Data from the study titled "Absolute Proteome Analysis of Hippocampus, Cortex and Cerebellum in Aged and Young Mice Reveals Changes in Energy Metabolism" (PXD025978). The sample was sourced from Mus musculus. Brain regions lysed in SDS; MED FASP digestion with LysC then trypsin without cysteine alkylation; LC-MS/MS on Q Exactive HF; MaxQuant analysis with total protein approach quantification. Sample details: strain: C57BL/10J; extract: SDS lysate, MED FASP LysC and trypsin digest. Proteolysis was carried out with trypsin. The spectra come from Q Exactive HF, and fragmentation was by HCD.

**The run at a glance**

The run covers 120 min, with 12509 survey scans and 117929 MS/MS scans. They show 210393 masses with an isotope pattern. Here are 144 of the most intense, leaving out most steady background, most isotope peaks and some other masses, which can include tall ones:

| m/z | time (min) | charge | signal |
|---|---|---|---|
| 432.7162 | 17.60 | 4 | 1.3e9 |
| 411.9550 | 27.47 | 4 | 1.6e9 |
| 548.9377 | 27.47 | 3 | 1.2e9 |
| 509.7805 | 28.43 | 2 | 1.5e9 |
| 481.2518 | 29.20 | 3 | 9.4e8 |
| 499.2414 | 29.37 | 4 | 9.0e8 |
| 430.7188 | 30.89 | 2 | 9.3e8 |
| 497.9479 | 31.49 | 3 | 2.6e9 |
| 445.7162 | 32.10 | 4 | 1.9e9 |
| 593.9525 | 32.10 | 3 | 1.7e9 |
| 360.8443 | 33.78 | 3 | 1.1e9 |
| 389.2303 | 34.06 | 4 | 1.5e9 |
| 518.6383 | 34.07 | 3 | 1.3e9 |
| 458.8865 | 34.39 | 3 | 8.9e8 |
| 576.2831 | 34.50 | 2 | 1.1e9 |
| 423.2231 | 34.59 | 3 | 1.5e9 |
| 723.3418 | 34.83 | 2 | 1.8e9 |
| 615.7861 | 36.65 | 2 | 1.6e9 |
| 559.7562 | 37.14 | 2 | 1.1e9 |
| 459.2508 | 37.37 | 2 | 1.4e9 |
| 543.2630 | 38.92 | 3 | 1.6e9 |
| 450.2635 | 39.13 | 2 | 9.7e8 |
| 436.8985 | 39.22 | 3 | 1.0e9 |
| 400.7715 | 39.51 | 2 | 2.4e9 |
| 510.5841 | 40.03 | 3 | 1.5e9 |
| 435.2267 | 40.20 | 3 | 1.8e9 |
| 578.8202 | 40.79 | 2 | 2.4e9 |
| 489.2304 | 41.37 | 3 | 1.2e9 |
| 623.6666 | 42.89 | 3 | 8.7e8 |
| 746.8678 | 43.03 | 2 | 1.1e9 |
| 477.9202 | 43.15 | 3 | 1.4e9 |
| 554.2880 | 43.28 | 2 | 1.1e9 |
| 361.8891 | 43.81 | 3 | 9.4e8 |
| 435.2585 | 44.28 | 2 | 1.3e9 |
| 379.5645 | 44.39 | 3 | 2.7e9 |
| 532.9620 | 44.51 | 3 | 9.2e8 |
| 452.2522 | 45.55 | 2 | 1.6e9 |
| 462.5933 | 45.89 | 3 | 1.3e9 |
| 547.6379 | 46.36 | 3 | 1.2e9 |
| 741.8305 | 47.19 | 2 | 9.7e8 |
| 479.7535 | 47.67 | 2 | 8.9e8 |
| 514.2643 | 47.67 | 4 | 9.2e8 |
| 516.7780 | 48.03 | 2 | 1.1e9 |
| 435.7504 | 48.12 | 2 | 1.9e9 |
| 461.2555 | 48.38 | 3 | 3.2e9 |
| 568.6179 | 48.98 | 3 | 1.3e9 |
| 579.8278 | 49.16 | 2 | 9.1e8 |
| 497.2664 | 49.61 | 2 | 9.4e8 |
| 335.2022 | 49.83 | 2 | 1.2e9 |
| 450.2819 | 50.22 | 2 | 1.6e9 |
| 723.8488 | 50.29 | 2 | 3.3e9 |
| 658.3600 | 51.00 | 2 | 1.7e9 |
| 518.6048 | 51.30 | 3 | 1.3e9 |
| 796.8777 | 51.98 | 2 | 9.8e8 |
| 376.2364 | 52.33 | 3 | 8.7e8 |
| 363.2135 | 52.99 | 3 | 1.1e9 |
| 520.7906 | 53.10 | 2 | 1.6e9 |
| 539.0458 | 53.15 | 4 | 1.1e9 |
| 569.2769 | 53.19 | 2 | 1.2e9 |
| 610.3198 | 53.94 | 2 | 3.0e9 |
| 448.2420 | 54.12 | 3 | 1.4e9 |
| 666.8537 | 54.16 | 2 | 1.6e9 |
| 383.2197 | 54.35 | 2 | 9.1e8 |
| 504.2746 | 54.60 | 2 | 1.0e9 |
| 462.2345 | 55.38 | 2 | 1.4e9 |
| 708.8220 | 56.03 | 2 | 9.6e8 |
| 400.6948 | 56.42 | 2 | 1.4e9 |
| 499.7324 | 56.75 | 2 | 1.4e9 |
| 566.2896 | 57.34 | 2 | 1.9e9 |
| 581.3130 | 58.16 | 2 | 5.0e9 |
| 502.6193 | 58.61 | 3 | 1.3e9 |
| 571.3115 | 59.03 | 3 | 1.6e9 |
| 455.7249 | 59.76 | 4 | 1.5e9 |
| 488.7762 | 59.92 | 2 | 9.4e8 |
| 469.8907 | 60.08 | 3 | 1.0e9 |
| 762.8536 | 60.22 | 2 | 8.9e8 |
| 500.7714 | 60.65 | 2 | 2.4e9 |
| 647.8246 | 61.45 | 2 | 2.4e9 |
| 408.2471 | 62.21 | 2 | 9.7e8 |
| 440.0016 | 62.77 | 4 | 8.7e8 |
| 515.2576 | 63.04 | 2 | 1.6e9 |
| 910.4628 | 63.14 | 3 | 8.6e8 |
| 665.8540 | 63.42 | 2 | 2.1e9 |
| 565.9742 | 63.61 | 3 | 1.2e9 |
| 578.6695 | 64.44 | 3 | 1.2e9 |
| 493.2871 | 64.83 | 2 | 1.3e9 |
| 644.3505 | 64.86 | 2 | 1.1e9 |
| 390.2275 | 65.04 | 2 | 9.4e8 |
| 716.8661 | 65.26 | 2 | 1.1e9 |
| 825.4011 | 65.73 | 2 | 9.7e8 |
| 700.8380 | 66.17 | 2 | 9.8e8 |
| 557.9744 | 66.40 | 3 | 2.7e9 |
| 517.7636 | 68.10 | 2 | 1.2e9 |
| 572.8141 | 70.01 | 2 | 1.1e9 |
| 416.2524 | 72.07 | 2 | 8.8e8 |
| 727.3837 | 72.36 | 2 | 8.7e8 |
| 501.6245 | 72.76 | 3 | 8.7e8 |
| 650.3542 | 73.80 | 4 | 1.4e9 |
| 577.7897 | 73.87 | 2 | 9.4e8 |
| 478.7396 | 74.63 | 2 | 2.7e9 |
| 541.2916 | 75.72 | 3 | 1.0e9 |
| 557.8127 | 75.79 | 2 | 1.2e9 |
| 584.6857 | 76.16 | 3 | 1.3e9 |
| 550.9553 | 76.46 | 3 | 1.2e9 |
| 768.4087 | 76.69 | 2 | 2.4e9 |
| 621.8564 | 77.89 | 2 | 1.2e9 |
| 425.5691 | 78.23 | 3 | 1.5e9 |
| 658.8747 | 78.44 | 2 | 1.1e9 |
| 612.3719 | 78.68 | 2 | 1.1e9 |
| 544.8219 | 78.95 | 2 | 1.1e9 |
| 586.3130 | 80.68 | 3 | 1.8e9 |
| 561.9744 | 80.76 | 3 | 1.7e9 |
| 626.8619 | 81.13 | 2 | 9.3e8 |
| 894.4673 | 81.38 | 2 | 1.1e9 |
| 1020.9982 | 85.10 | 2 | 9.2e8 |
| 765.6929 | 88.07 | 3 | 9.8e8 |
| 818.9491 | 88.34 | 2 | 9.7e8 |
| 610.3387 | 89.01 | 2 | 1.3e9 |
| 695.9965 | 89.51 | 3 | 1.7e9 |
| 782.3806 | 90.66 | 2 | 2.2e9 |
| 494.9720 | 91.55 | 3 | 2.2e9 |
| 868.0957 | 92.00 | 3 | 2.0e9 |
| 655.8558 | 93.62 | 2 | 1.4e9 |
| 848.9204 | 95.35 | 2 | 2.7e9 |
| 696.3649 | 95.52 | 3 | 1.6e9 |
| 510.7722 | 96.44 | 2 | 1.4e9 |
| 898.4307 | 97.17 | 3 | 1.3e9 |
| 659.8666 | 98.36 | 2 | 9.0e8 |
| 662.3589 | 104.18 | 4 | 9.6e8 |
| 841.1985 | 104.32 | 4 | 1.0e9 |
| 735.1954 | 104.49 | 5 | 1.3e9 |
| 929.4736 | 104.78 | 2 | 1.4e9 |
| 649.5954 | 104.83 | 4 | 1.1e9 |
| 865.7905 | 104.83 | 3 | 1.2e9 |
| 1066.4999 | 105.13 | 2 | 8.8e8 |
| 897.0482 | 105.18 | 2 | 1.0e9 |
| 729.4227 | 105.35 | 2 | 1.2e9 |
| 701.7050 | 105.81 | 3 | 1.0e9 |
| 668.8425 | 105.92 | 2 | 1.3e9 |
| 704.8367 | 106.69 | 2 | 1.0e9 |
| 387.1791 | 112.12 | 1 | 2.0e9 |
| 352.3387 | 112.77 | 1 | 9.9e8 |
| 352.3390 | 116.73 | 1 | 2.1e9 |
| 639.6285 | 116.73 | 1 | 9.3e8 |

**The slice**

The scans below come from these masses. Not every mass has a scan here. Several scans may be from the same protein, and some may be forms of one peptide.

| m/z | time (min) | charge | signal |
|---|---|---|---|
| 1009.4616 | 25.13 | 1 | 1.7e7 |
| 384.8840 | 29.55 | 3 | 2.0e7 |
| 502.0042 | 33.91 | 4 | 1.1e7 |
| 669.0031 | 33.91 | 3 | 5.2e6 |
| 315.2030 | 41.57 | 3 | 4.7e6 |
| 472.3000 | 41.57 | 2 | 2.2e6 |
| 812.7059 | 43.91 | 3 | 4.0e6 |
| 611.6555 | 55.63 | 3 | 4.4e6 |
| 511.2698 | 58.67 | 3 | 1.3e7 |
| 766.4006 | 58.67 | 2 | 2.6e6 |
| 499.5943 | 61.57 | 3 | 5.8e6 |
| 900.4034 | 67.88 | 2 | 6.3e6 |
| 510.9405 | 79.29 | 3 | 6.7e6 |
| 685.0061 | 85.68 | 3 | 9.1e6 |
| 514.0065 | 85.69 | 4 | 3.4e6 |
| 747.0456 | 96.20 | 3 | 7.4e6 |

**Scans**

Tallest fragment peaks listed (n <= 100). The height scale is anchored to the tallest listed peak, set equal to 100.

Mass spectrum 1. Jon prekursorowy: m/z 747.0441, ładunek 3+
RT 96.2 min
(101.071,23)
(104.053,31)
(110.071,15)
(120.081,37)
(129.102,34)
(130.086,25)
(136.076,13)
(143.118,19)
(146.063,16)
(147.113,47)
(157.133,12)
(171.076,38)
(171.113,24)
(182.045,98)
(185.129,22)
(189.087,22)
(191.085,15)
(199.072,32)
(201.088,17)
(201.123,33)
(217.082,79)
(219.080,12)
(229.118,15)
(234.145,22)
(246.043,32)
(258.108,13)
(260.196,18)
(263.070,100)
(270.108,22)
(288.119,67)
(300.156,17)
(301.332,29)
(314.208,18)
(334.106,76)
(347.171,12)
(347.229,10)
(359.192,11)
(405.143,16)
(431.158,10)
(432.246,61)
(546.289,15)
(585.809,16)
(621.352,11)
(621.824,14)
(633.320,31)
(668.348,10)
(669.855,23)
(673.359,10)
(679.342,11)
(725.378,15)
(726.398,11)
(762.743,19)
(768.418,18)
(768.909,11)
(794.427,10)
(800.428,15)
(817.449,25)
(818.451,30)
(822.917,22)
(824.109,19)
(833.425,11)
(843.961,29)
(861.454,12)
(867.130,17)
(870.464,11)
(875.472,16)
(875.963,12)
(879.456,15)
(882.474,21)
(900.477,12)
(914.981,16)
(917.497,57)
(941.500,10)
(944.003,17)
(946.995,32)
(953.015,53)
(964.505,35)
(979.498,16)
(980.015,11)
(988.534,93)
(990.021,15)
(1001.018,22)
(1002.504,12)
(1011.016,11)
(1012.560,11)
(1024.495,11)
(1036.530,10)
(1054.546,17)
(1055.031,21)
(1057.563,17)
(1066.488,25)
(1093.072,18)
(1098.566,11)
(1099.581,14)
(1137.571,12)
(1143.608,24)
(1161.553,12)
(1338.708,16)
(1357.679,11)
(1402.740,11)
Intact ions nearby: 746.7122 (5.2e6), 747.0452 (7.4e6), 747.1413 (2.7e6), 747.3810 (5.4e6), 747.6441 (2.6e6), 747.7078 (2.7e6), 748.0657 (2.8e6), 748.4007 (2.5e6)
ID: DM[Oxidation]AAFNERPIIFALSNPTSK isolated at M+1, probability 90%
Ion assignments: M immonium at 104.05, F immonium at 120.08, y1-H2O at 129.10, y1-NH3 at 130.09, y1 at 147.11, b2-CH4SO at 199.07, y2 at 234.15, b2 at 263.07, b3-CH4SO at 270.11, b3 at 334.11, b4 at 405.14, y4 at 432.25, y5 at 546.29, y6 at 633.32, parent-CH4SO+++ at 725.38, y8 at 817.45, y8 M+1 at 818.45, y15++ at 843.96, y16++ at 917.50, y17-H2O++ at 944.00, y17++ at 953.02, y9 at 964.51, y18-NH3++ at 980.02, y18++ at 988.53

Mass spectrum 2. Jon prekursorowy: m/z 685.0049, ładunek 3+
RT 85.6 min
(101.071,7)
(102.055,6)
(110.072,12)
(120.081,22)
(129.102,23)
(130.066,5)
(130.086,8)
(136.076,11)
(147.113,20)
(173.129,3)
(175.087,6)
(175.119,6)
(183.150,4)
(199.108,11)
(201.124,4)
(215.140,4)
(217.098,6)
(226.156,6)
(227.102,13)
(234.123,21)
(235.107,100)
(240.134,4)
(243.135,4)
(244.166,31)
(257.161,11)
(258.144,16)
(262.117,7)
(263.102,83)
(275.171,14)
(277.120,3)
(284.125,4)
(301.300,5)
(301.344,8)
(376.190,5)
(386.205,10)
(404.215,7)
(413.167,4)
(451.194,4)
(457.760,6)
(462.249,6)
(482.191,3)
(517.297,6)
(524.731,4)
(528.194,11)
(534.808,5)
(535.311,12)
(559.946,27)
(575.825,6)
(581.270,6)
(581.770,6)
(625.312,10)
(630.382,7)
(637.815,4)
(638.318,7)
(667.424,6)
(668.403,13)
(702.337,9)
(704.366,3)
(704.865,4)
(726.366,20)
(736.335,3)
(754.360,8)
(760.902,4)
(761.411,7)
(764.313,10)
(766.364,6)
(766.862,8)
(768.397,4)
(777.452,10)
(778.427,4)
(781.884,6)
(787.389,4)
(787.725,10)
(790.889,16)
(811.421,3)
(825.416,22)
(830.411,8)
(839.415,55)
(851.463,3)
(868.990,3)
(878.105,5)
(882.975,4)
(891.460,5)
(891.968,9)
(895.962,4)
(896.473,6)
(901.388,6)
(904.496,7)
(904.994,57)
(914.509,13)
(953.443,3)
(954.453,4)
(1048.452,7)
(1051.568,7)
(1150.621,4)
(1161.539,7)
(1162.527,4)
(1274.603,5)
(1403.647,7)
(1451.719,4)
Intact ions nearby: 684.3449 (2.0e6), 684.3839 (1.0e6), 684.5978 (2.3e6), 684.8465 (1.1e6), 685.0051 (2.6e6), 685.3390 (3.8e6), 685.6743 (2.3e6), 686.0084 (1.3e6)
ID: DFLPEGEDVHHFLLEQK, probability 99%
Ion assignments: Q immonium at 101.07, E immonium at 102.06, H immonium at 110.07, F immonium at 120.08, y1-H2O at 129.10, y1-NH3 at 130.09, y1 at 147.11, internal PE-CO at 199.11, internal LE-CO at 215.14, internal PE at 227.10, a2 at 235.11, internal LE at 243.14, y2-H2O at 257.16, y2-NH3 at 258.14, b2 at 263.10, y2 at 275.17, internal PEG at 284.13, b3 at 376.19, y3-H2O at 386.21, y3 at 404.22, internal PEGE at 413.17, y7++ at 457.76, y4 at 517.30, internal PEGED at 528.19, y14+++ at 559.95, y9++ at 575.83, y5 at 630.38, y12++ at 726.37, y6 at 777.45, y13-H2O++ at 781.88, y13++ at 790.89, y14-H2O++ at 830.41, y14++ at 839.42, y15++ at 895.96, y7 at 914.51, y8 at 1051.57, y12 at 1451.72

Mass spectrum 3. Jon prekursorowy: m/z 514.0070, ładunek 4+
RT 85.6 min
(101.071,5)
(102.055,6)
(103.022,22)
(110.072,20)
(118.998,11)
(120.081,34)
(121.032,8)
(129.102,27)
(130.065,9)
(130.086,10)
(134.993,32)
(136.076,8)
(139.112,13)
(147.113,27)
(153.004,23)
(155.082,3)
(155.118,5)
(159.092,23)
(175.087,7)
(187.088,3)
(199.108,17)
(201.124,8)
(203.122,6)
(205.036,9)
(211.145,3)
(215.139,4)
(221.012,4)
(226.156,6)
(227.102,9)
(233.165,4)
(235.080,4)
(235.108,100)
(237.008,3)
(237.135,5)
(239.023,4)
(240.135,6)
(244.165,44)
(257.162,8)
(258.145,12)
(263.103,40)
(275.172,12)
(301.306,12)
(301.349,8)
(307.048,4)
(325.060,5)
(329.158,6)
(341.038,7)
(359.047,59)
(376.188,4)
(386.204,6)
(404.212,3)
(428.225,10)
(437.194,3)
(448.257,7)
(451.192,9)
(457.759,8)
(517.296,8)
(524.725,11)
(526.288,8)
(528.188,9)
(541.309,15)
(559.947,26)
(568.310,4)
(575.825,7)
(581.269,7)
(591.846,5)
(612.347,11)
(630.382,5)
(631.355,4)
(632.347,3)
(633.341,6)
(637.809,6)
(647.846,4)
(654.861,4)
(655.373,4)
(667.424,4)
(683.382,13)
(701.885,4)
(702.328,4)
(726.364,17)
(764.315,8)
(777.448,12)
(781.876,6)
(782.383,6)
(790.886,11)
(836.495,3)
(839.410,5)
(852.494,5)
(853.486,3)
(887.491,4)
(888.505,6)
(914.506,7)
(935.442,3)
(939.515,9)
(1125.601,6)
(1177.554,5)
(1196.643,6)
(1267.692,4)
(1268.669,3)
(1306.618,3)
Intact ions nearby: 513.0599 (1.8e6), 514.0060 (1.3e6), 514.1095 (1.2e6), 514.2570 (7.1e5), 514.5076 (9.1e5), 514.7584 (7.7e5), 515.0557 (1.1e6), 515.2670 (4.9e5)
The same neutral mass as scan 2, in a different charge state and at about the same time. The peaks in common include scan 2's y6, y7, y7++, y9++, y12++, y13++, y14++ and y14+++.
ID: DFLPEGEDVHHFLLEQK, probability 99%
Ion assignments: Q immonium at 101.07, E immonium at 102.06, H immonium at 110.07, F immonium at 120.08, y1-H2O at 129.10, y1-NH3 at 130.09, y1 at 147.11, a2 at 235.11, y2-H2O at 257.16, y2-NH3 at 258.15, b2 at 263.10, y2 at 275.17, b3 at 376.19, y3-H2O at 386.20, y3 at 404.21, y7++ at 457.76, y4 at 517.30, y8++ at 526.29, y14+++ at 559.95, y9++ at 575.83, y5 at 630.38, y10++ at 633.34, y12++ at 726.36, y6 at 777.45, y13-H2O++ at 781.88, y13-NH3++ at 782.38, y13++ at 790.89, y14++ at 839.41, y7 at 914.51

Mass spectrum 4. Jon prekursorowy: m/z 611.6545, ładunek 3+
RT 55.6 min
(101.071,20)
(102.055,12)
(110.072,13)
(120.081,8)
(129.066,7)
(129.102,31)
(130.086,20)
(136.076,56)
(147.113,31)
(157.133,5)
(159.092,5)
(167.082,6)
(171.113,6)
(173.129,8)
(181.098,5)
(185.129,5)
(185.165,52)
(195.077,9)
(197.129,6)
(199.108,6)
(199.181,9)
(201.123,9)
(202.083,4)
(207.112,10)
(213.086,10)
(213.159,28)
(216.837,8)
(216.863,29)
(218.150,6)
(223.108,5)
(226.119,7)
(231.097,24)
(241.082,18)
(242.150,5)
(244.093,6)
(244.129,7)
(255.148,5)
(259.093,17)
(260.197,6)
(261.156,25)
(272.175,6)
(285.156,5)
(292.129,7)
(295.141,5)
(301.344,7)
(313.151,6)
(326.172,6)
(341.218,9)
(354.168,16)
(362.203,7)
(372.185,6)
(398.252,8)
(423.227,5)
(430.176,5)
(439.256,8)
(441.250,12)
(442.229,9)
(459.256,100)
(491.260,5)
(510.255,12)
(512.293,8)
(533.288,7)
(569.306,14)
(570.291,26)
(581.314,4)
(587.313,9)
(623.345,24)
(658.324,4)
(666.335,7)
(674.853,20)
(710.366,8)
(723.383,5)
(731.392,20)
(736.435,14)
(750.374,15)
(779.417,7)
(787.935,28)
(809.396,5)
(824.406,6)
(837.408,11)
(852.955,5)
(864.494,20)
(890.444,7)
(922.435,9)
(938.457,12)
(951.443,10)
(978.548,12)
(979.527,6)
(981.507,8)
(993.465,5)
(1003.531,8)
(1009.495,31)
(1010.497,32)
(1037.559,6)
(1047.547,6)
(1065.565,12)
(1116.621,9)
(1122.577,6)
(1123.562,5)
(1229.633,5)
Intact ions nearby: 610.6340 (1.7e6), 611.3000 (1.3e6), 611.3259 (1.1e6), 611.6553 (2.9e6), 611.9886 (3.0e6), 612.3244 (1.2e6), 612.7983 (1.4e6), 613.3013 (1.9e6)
ID: EELIRLQNSYQPTNK, probability 99%
Ion assignments: Q immonium at 101.07, a1 at 102.06, y1-H2O at 129.10, y1-NH3 at 130.09, Y immonium at 136.08, y1 at 147.11, internal PT-CO at 171.11, internal PT-H2O at 181.10, internal PT at 199.11, internal NS at 202.08, internal QP at 226.12, a2 at 231.10, b2-H2O at 241.08, internal LQ at 242.15, y2-NH3 at 244.13, b2 at 259.09, y2 at 261.16, y5-H2O++ at 285.16, internal YQ at 292.13, internal PTN-H2O at 295.14, internal PTN at 313.15, b3-H2O at 354.17, y3 at 362.20, internal RLQ at 398.25, y4-NH3 at 442.23, y4 at 459.26, internal RLQN at 512.29, b9-H2O++ at 533.29, y5-H2O at 569.31, y5-NH3 at 570.29, y5 at 587.31, b5-H2O at 623.35, y11-NH3++ at 666.34, y11++ at 674.85, y12++ at 731.39, b6-H2O at 736.44, y6 at 750.37, y13-NH3++ at 779.42, y13++ at 787.94, y7 at 837.41, b7-H2O at 864.49, y8 at 951.44, b8-NH3 at 979.53, b9-H2O at 1065.57

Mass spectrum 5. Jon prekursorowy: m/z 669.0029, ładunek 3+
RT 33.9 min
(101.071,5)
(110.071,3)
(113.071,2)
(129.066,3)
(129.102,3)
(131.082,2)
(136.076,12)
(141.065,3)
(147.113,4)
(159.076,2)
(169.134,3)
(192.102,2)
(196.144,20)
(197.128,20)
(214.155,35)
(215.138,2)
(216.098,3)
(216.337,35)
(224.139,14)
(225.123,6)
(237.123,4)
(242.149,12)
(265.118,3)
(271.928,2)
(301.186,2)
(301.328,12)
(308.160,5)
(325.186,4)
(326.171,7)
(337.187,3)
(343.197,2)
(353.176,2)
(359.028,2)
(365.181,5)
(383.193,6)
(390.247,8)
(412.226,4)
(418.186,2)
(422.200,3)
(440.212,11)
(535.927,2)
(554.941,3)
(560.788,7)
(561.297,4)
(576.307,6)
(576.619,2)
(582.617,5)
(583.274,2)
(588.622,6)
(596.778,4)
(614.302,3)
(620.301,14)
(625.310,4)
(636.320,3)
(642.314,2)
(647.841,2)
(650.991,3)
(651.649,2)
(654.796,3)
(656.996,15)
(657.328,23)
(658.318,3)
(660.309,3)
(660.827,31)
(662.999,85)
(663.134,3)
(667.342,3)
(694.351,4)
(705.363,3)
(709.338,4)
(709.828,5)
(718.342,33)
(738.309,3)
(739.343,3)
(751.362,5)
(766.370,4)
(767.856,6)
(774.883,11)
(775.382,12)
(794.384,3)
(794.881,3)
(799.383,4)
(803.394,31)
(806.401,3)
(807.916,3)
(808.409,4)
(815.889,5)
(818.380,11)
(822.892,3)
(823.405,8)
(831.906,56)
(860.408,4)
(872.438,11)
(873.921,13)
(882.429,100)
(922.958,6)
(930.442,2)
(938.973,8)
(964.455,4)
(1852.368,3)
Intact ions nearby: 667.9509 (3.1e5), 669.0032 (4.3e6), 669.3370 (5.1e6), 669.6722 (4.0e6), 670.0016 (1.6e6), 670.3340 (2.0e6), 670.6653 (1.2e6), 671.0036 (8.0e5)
ID: QLTGGLDAERASTEADRSK, probability 99%
Ion assignments: a1 at 101.07, y1-H2O at 129.10, internal TG-CO at 131.08, internal TG-H2O at 141.07, y1 at 147.11, internal TG at 159.08, internal LT-H2O at 197.13, a2 at 214.16, internal LT at 215.14, internal TGG at 216.10, b2-H2O at 224.14, b2-NH3 at 225.12, b2 at 242.15, b3-H2O at 325.19, b3-NH3 at 326.17, b3 at 343.20, y6++ at 353.18, b4-NH3 at 383.19, y3 at 390.25, b5-NH3 at 440.21, y16+++ at 554.94, y10++ at 560.79, y5 at 576.31, y17+++ at 588.62, y11++ at 625.31, b13-NH3++ at 642.31, y12++ at 660.83, parent-H2O+++ at 663.00, b7-H2O at 667.34, y13-H2O++ at 709.34, y13-NH3++ at 709.83, y13++ at 718.34, y14-NH3++ at 766.37, y14++ at 774.88, y14++ M+1 at 775.38, y15-H2O++ at 794.38, y15-NH3++ at 794.88, b16-H2O++ at 799.38, y15++ at 803.39, y7 at 806.40, y16-H2O++ at 822.89, y16++ at 831.91, y17-NH3++ at 873.92, y17++ at 882.43, y18++ at 938.97

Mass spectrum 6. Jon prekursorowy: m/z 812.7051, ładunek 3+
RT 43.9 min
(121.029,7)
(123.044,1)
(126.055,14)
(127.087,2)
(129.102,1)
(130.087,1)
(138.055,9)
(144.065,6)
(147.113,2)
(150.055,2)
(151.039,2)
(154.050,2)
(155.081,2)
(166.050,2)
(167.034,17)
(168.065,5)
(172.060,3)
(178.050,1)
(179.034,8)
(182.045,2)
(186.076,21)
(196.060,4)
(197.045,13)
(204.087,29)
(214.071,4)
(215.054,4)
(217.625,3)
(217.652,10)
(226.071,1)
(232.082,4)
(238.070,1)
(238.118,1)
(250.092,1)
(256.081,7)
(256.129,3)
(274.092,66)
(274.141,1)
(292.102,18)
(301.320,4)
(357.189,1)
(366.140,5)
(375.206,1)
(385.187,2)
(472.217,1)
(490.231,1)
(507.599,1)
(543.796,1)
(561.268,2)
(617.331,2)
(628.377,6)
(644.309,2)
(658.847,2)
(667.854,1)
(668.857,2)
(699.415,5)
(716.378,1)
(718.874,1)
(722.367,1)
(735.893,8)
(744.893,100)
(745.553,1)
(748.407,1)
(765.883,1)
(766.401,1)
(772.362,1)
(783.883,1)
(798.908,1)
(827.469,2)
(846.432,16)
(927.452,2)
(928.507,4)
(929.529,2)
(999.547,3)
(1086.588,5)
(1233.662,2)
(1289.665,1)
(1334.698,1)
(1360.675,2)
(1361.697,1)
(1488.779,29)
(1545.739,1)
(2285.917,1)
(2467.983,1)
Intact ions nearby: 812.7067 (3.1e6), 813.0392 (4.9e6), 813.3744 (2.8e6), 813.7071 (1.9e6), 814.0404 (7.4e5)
ID: GPTFSATQAPRVEK plus O-linked sugar of composition HexNAc1Hex1NeuAc2 (+947.323 Da), site not determined, probability 90%
Ion assignments: a2 at 127.09, y1-H2O at 129.10, y1-NH3 at 130.09, ox HexNAc fragment at 138.06, ox HexNAc fragment at 144.07, y1 at 147.11, b2 at 155.08, ox HexNAc-2H2O at 168.07, ox HexNAc-H2O at 186.08, ox HexNAc at 204.09, b3-H2O at 238.12, b3 at 256.13, ox NeuAc-H2O at 274.09, ox NeuAc at 292.10, ox HexHexNAc at 366.14, b4-H2O at 385.19, b5-H2O at 472.22, b5 at 490.23, y10++ at 543.80, b6 at 561.27, y11++ at 617.33, y5 at 628.38, b7-H2O at 644.31, y12-H2O++ at 658.85, y12++ at 667.85, y6 at 699.42, y13++ at 716.38, Y0++ at 744.89, b8-H2O at 772.36, y7 at 827.47, Y1++ at 846.43, y8 at 928.51, y9 at 999.55, y10 at 1086.59, y11 at 1233.66, y12 at 1334.70, Y0 at 1488.78

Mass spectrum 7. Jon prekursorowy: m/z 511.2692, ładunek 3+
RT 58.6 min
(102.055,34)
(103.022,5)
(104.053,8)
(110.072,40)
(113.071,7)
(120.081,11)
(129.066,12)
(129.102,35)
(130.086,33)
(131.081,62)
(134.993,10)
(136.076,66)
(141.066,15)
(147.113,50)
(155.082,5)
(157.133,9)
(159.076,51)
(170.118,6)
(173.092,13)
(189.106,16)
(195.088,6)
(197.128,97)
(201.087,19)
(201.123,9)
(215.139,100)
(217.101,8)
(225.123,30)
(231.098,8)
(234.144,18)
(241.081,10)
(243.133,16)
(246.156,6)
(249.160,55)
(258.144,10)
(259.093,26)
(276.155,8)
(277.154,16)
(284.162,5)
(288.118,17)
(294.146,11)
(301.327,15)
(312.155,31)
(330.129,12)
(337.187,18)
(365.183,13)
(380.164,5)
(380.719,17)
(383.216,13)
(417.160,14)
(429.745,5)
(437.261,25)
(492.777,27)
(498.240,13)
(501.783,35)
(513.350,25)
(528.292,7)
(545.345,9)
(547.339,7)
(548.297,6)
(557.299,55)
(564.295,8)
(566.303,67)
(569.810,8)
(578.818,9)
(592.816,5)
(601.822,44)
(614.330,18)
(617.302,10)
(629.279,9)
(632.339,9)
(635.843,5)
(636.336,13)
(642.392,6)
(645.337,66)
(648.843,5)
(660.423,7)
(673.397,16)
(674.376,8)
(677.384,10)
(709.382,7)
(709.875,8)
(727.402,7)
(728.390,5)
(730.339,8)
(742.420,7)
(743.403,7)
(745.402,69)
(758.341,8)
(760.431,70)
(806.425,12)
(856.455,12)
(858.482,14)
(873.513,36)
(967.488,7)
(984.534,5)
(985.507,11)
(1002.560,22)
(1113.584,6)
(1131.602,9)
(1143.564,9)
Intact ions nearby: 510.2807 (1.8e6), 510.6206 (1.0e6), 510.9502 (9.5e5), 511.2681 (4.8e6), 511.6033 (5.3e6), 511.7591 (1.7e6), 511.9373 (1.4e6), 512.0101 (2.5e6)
ID: ELSAEELSQRLEK, probability 99%
Ion assignments: a1 at 102.06, y1-H2O at 129.10, y1-NH3 at 130.09, internal SA-CO at 131.08, internal SA-H2O at 141.07, y1 at 147.11, internal SA at 159.08, internal AE-CO at 173.09, internal AE at 201.09, internal LS at 201.12, a2 at 215.14, b2-H2O at 225.12, internal EE-CO at 231.10, internal EE-H2O at 241.08, b2 at 243.13, y2-H2O at 258.14, internal EE at 259.09, y2 at 276.16, internal SAE at 288.12, b3-H2O at 312.16, internal AEE at 330.13, y6++ at 380.72, internal SAEE at 417.16, y7++ at 437.26, y8-H2O++ at 492.78, y8++ at 501.78, y4 at 545.35, y9-H2O++ at 557.30, y9++ at 566.30, y10-H2O++ at 592.82, y10++ at 601.82, y11-H2O++ at 636.34, y11++ at 645.34, y5 at 673.40, y6-H2O at 742.42, y6-NH3 at 743.40, y6 at 760.43, y7 at 873.51, y8 at 1002.56, y9-H2O at 1113.58, y9 at 1131.60, b10 at 1143.56

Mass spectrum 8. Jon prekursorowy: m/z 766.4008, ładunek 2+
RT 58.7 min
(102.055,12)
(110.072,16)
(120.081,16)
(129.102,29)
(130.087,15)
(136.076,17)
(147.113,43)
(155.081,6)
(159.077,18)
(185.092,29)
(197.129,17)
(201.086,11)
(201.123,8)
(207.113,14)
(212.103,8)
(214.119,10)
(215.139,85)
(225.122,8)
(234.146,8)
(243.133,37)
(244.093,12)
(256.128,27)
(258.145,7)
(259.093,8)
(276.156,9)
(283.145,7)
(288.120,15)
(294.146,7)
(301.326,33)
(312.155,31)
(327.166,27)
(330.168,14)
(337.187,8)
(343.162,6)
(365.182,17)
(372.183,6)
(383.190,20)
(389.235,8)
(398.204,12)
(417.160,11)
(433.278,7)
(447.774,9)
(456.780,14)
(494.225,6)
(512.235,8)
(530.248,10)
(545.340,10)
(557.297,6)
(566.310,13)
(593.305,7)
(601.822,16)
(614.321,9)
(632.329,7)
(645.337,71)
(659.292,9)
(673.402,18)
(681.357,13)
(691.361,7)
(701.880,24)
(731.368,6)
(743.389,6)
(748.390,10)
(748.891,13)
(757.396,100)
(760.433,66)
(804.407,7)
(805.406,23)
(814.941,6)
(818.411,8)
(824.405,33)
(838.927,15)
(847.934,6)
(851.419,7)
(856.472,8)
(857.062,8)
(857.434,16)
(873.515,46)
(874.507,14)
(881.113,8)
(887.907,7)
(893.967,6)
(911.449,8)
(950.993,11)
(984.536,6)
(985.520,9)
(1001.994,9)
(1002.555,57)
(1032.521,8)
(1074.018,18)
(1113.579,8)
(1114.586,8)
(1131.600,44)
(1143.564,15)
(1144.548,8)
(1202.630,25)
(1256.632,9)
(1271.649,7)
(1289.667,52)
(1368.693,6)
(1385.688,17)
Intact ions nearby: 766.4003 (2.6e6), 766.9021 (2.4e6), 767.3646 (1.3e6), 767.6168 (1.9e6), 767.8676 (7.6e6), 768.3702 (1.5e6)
The same neutral mass as scan 7, in a different charge state and at about the same time. The peaks in common include scan 7's y5, y6, y7, y8, y9, y9++, y10++ and y11++.
ID: ELSAEELSQRLEK, probability 99%
Ion assignments: a1 at 102.06, y1-H2O at 129.10, y1-NH3 at 130.09, y1 at 147.11, internal SA at 159.08, internal AE at 201.09, internal LS at 201.12, a2 at 215.14, b2-H2O at 225.12, b2 at 243.13, y2-H2O at 258.15, internal EE at 259.09, y2 at 276.16, internal SAE at 288.12, b3-H2O at 312.16, b3 at 330.17, b4-H2O at 383.19, y3 at 389.24, internal SAEE at 417.16, b5-H2O at 512.24, b5 at 530.25, y4 at 545.34, y9-H2O++ at 557.30, y9++ at 566.31, y10-NH3++ at 593.31, y10++ at 601.82, y11++ at 645.34, b6 at 659.29, y5 at 673.40, y12++ at 701.88, parent-H2O++ at 757.40, y6 at 760.43, y7 at 873.52, y8-H2O at 984.54, y8-NH3 at 985.52, y8 at 1002.56, y9-H2O at 1113.58, y9-NH3 at 1114.59, y9 at 1131.60, b10 at 1143.56, y10 at 1202.63, b11 at 1256.63, y11-H2O at 1271.65, y11 at 1289.67, b12 at 1385.69

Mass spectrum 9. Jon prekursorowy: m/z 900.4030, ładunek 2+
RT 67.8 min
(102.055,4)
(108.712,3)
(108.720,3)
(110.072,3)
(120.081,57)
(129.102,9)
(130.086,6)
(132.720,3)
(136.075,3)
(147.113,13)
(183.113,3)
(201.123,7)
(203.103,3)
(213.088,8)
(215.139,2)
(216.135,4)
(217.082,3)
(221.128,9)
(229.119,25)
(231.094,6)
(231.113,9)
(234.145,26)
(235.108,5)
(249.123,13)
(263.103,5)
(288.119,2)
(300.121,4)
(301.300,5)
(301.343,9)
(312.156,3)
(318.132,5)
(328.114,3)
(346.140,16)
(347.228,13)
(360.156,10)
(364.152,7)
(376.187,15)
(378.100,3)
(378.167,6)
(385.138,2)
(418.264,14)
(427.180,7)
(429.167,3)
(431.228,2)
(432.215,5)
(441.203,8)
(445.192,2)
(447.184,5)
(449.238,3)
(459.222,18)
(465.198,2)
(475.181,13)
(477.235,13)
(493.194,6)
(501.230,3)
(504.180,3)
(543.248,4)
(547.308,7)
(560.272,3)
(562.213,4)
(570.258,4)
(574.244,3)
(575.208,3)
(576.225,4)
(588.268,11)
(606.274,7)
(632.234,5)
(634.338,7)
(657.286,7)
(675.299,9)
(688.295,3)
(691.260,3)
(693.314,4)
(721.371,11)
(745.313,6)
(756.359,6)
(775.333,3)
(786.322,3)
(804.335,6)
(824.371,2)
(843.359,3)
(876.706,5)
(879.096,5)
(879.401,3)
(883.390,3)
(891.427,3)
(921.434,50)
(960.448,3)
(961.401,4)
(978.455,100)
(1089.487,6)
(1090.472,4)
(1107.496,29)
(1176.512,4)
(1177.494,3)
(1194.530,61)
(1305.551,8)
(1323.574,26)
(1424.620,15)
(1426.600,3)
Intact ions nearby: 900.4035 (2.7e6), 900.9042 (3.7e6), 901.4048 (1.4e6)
ID: LDFTESEGPCSSEALSK, probability 99%
Ion assignments: E immonium at 102.06, F immonium at 120.08, y1-H2O at 129.10, y1-NH3 at 130.09, y1 at 147.11, a2 at 201.12, y2-H2O at 216.14, internal ES at 217.08, internal FT-CO at 221.13, b2 at 229.12, internal FT-H2O at 231.11, y2 at 234.15, internal DF-CO at 235.11, internal FT at 249.12, internal DF at 263.10, internal SEA at 288.12, internal DFT-H2O at 346.14, y3 at 347.23, internal FTE-H2O at 360.16, internal DFT at 364.15, b3 at 376.19, internal FTE at 378.17, y4 at 418.26, a4 at 449.24, b4-H2O at 459.22, internal FTES at 465.20, b4 at 477.24, internal DFTE at 493.19, y5 at 547.31, internal PCSSEA at 575.21, b5-H2O at 588.27, b5 at 606.27, y6 at 634.34, b6-H2O at 675.30, b6 at 693.31, y7 at 721.37, b7-H2O at 804.34, y9 at 921.43, y10-H2O at 960.45, y10 at 978.46, y11-H2O at 1089.49, y11-NH3 at 1090.47, y11 at 1107.50, y12-H2O at 1176.51, y12-NH3 at 1177.49, y12 at 1194.53, y13-H2O at 1305.55, y13 at 1323.57, y14 at 1424.62

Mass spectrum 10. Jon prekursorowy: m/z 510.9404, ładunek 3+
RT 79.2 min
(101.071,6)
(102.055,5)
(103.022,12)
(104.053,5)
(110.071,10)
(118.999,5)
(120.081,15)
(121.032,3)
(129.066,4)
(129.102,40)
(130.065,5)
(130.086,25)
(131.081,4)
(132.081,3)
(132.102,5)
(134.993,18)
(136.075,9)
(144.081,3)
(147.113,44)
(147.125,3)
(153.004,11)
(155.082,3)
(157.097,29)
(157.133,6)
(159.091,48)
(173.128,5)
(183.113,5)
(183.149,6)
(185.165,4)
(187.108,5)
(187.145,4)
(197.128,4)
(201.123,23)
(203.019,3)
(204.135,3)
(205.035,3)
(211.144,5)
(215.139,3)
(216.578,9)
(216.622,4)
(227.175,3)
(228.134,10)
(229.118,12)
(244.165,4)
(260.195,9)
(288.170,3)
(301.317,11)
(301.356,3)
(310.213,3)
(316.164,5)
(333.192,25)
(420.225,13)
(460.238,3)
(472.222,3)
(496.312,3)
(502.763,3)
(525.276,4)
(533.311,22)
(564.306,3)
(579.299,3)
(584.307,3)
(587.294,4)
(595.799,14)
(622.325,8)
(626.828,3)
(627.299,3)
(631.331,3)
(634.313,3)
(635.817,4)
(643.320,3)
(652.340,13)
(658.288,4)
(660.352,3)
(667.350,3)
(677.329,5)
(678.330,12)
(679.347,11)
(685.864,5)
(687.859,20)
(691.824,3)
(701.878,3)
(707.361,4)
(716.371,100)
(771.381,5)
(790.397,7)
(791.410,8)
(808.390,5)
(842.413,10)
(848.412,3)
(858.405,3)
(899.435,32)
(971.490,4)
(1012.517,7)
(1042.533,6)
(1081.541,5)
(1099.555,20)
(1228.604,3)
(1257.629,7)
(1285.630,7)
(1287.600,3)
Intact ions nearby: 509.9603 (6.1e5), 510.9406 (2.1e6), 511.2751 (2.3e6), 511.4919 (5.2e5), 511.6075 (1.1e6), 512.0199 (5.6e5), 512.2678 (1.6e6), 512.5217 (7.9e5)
ID: VGALWREADLSWK, probability 99%
Ion assignments: internal GA-CO at 101.07, E immonium at 102.06, internal GA at 129.07, a2 at 129.10, y1-NH3 at 130.09, y1 at 147.11, b2 at 157.10, W immonium at 159.09, internal LS-CO at 173.13, internal LS-H2O at 183.11, internal LS at 201.12, b3 at 228.13, internal DL at 229.12, y2-NH3 at 316.16, y2 at 333.19, y3 at 420.23, y8++ at 502.76, y4 at 533.31, y9-NH3++ at 587.29, y9++ at 595.80, y10++ at 652.34, y11-NH3++ at 679.35, y11++ at 687.86, y12-H2O++ at 707.36, y12++ at 716.37, y7 at 848.41

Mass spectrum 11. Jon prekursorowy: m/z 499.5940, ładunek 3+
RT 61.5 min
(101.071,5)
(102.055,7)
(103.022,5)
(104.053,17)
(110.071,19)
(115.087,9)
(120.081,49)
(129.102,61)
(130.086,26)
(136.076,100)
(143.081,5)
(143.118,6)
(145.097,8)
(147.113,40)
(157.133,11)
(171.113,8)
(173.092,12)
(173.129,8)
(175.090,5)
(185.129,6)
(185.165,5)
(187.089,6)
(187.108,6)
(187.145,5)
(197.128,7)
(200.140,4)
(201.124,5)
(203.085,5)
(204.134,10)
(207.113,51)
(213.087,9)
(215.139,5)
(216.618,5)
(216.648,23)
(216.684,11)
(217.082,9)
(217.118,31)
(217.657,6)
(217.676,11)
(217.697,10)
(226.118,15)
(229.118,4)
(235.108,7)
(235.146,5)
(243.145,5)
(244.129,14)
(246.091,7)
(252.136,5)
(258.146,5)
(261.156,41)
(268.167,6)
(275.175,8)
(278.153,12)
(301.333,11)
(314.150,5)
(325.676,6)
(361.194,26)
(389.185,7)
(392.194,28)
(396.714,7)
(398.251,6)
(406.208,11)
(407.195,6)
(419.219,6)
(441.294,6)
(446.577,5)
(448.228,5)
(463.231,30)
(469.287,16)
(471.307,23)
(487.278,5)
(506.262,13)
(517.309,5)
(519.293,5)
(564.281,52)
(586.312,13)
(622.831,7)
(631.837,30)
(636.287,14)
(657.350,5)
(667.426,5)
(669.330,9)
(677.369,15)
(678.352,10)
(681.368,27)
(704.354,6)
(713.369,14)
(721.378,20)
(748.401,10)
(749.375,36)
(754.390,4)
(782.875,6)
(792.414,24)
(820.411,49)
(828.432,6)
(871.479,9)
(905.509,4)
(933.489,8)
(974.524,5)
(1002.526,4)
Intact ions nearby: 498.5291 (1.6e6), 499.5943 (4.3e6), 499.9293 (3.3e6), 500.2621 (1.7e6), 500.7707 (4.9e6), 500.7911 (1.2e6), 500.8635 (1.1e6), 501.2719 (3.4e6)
ID: AYGRMGLALTAMNK, probability 99%
Ion assignments: M immonium at 104.05, y1-H2O at 129.10, y1-NH3 at 130.09, Y immonium at 136.08, internal GL-CO at 143.12, internal TA-CO at 145.10, y1 at 147.11, internal LA-CO at 157.13, internal GL at 171.11, internal TA at 173.09, internal AM-CO at 175.09, internal LA at 185.13, internal LT-CO at 187.15, internal LT-H2O at 197.13, internal AM at 203.09, a2 at 207.11, internal LT at 215.14, b2 at 235.11, y2-H2O at 243.15, y2-NH3 at 244.13, internal MN at 246.09, y2 at 261.16, y3 at 392.19, b4 at 448.23, y4 at 463.23, y5 at 564.28, y12-H2O++ at 622.83, y12++ at 631.84, b6 at 636.29, y6 at 677.37, y13-H2O++ at 704.35, y13++ at 713.37, a7 at 721.38, y7 at 748.40, b7 at 749.38, a8 at 792.41, b8 at 820.41, b9 at 933.49

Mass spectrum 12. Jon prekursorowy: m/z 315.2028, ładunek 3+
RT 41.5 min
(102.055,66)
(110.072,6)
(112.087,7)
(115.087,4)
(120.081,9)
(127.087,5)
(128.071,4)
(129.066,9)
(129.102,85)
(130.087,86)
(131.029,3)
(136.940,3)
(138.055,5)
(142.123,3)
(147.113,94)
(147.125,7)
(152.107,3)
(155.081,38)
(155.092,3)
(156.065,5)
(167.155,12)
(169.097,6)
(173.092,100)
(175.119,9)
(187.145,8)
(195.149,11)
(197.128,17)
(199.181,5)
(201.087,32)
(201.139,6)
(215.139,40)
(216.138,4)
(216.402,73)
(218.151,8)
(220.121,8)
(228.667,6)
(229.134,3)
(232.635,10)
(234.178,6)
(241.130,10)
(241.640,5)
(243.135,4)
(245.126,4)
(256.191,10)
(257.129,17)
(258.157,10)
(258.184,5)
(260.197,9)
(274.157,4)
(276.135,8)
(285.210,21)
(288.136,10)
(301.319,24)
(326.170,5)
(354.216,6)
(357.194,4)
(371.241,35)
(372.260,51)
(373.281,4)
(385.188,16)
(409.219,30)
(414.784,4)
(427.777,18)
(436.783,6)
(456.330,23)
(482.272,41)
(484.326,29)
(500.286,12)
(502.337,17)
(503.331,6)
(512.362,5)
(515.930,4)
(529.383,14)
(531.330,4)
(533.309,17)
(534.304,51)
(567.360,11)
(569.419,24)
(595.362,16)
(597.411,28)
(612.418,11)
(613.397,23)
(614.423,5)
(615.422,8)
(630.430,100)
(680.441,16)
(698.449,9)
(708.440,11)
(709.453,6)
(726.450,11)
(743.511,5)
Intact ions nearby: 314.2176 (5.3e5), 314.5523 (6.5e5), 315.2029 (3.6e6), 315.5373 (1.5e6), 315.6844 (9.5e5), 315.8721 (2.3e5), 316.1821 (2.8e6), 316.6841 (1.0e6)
ID: AEITRLIK, probability 99%
Ion assignments: E immonium at 102.06, R-NH3 immonium at 112.09, y1-H2O at 129.10, y1-NH3 at 130.09, y1 at 147.11, a2 at 173.09, y3++ at 187.15, b2 at 201.09, y2 at 260.20, internal ITR at 371.24, y6++ at 372.26, y3 at 373.28, y7-H2O++ at 427.78, y7++ at 436.78, internal ITRL at 484.33, internal EITR at 500.29, y4 at 529.38, y5-H2O at 612.42, y5-NH3 at 613.40, y5 at 630.43, y6 at 743.51

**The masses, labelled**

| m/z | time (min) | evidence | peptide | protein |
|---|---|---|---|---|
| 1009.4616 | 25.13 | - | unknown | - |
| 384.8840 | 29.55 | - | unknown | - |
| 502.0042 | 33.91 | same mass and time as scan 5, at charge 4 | QLTGGLDAERASTEADRSK | Eif4g3 |
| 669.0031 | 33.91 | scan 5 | QLTGGLDAERASTEADRSK | Eif4g3 |
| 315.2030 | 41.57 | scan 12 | AEITRLIK | Ddx46 |
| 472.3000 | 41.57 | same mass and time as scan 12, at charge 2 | AEITRLIK | Ddx46 |
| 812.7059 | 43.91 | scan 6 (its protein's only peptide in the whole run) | GPTFSATQAPRVEK, carrying O-linked sugar of composition HexNAc1Hex1NeuAc2 (+947.323 Da) at an undetermined site | Gfra2 (rests on one peptide) |
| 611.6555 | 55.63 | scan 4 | EELIRLQNSYQPTNK | Ddx46 |
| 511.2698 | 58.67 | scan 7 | ELSAEELSQRLEK | Eif4g3 |
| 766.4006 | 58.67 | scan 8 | ELSAEELSQRLEK | Eif4g3 |
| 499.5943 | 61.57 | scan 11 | AYGRMGLALTAMNK | Sgtb |
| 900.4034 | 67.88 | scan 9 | LDFTESEGPCSSEALSK | Eif4g3 |
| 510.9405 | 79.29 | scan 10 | VGALWREADLSWK | Eif4g3 |
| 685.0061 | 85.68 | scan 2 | DFLPEGEDVHHFLLEQK | Eif4g3 |
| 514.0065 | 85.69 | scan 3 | DFLPEGEDVHHFLLEQK | Eif4g3 |
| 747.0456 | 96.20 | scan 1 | DM[Oxidation]AAFNERPIIFALSNPTSK isolated at M+1 | Me1 |

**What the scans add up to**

- Scans 2, 3, 5, 7, 8, 9 and 10: 5 peptides of Eukaryotic translation initiation factor 4 gamma 3 (Eif4g3, Q80XI3). These scans cover residues 1173-1191, 1366-1412 and 1414-1426 of its 1579 residues.
- Scans 4 and 12: 2 peptides of Probable ATP-dependent RNA helicase DDX46 (Ddx46, Q569Z5). These scans cover residues 1004-1026 of its 1032 residues.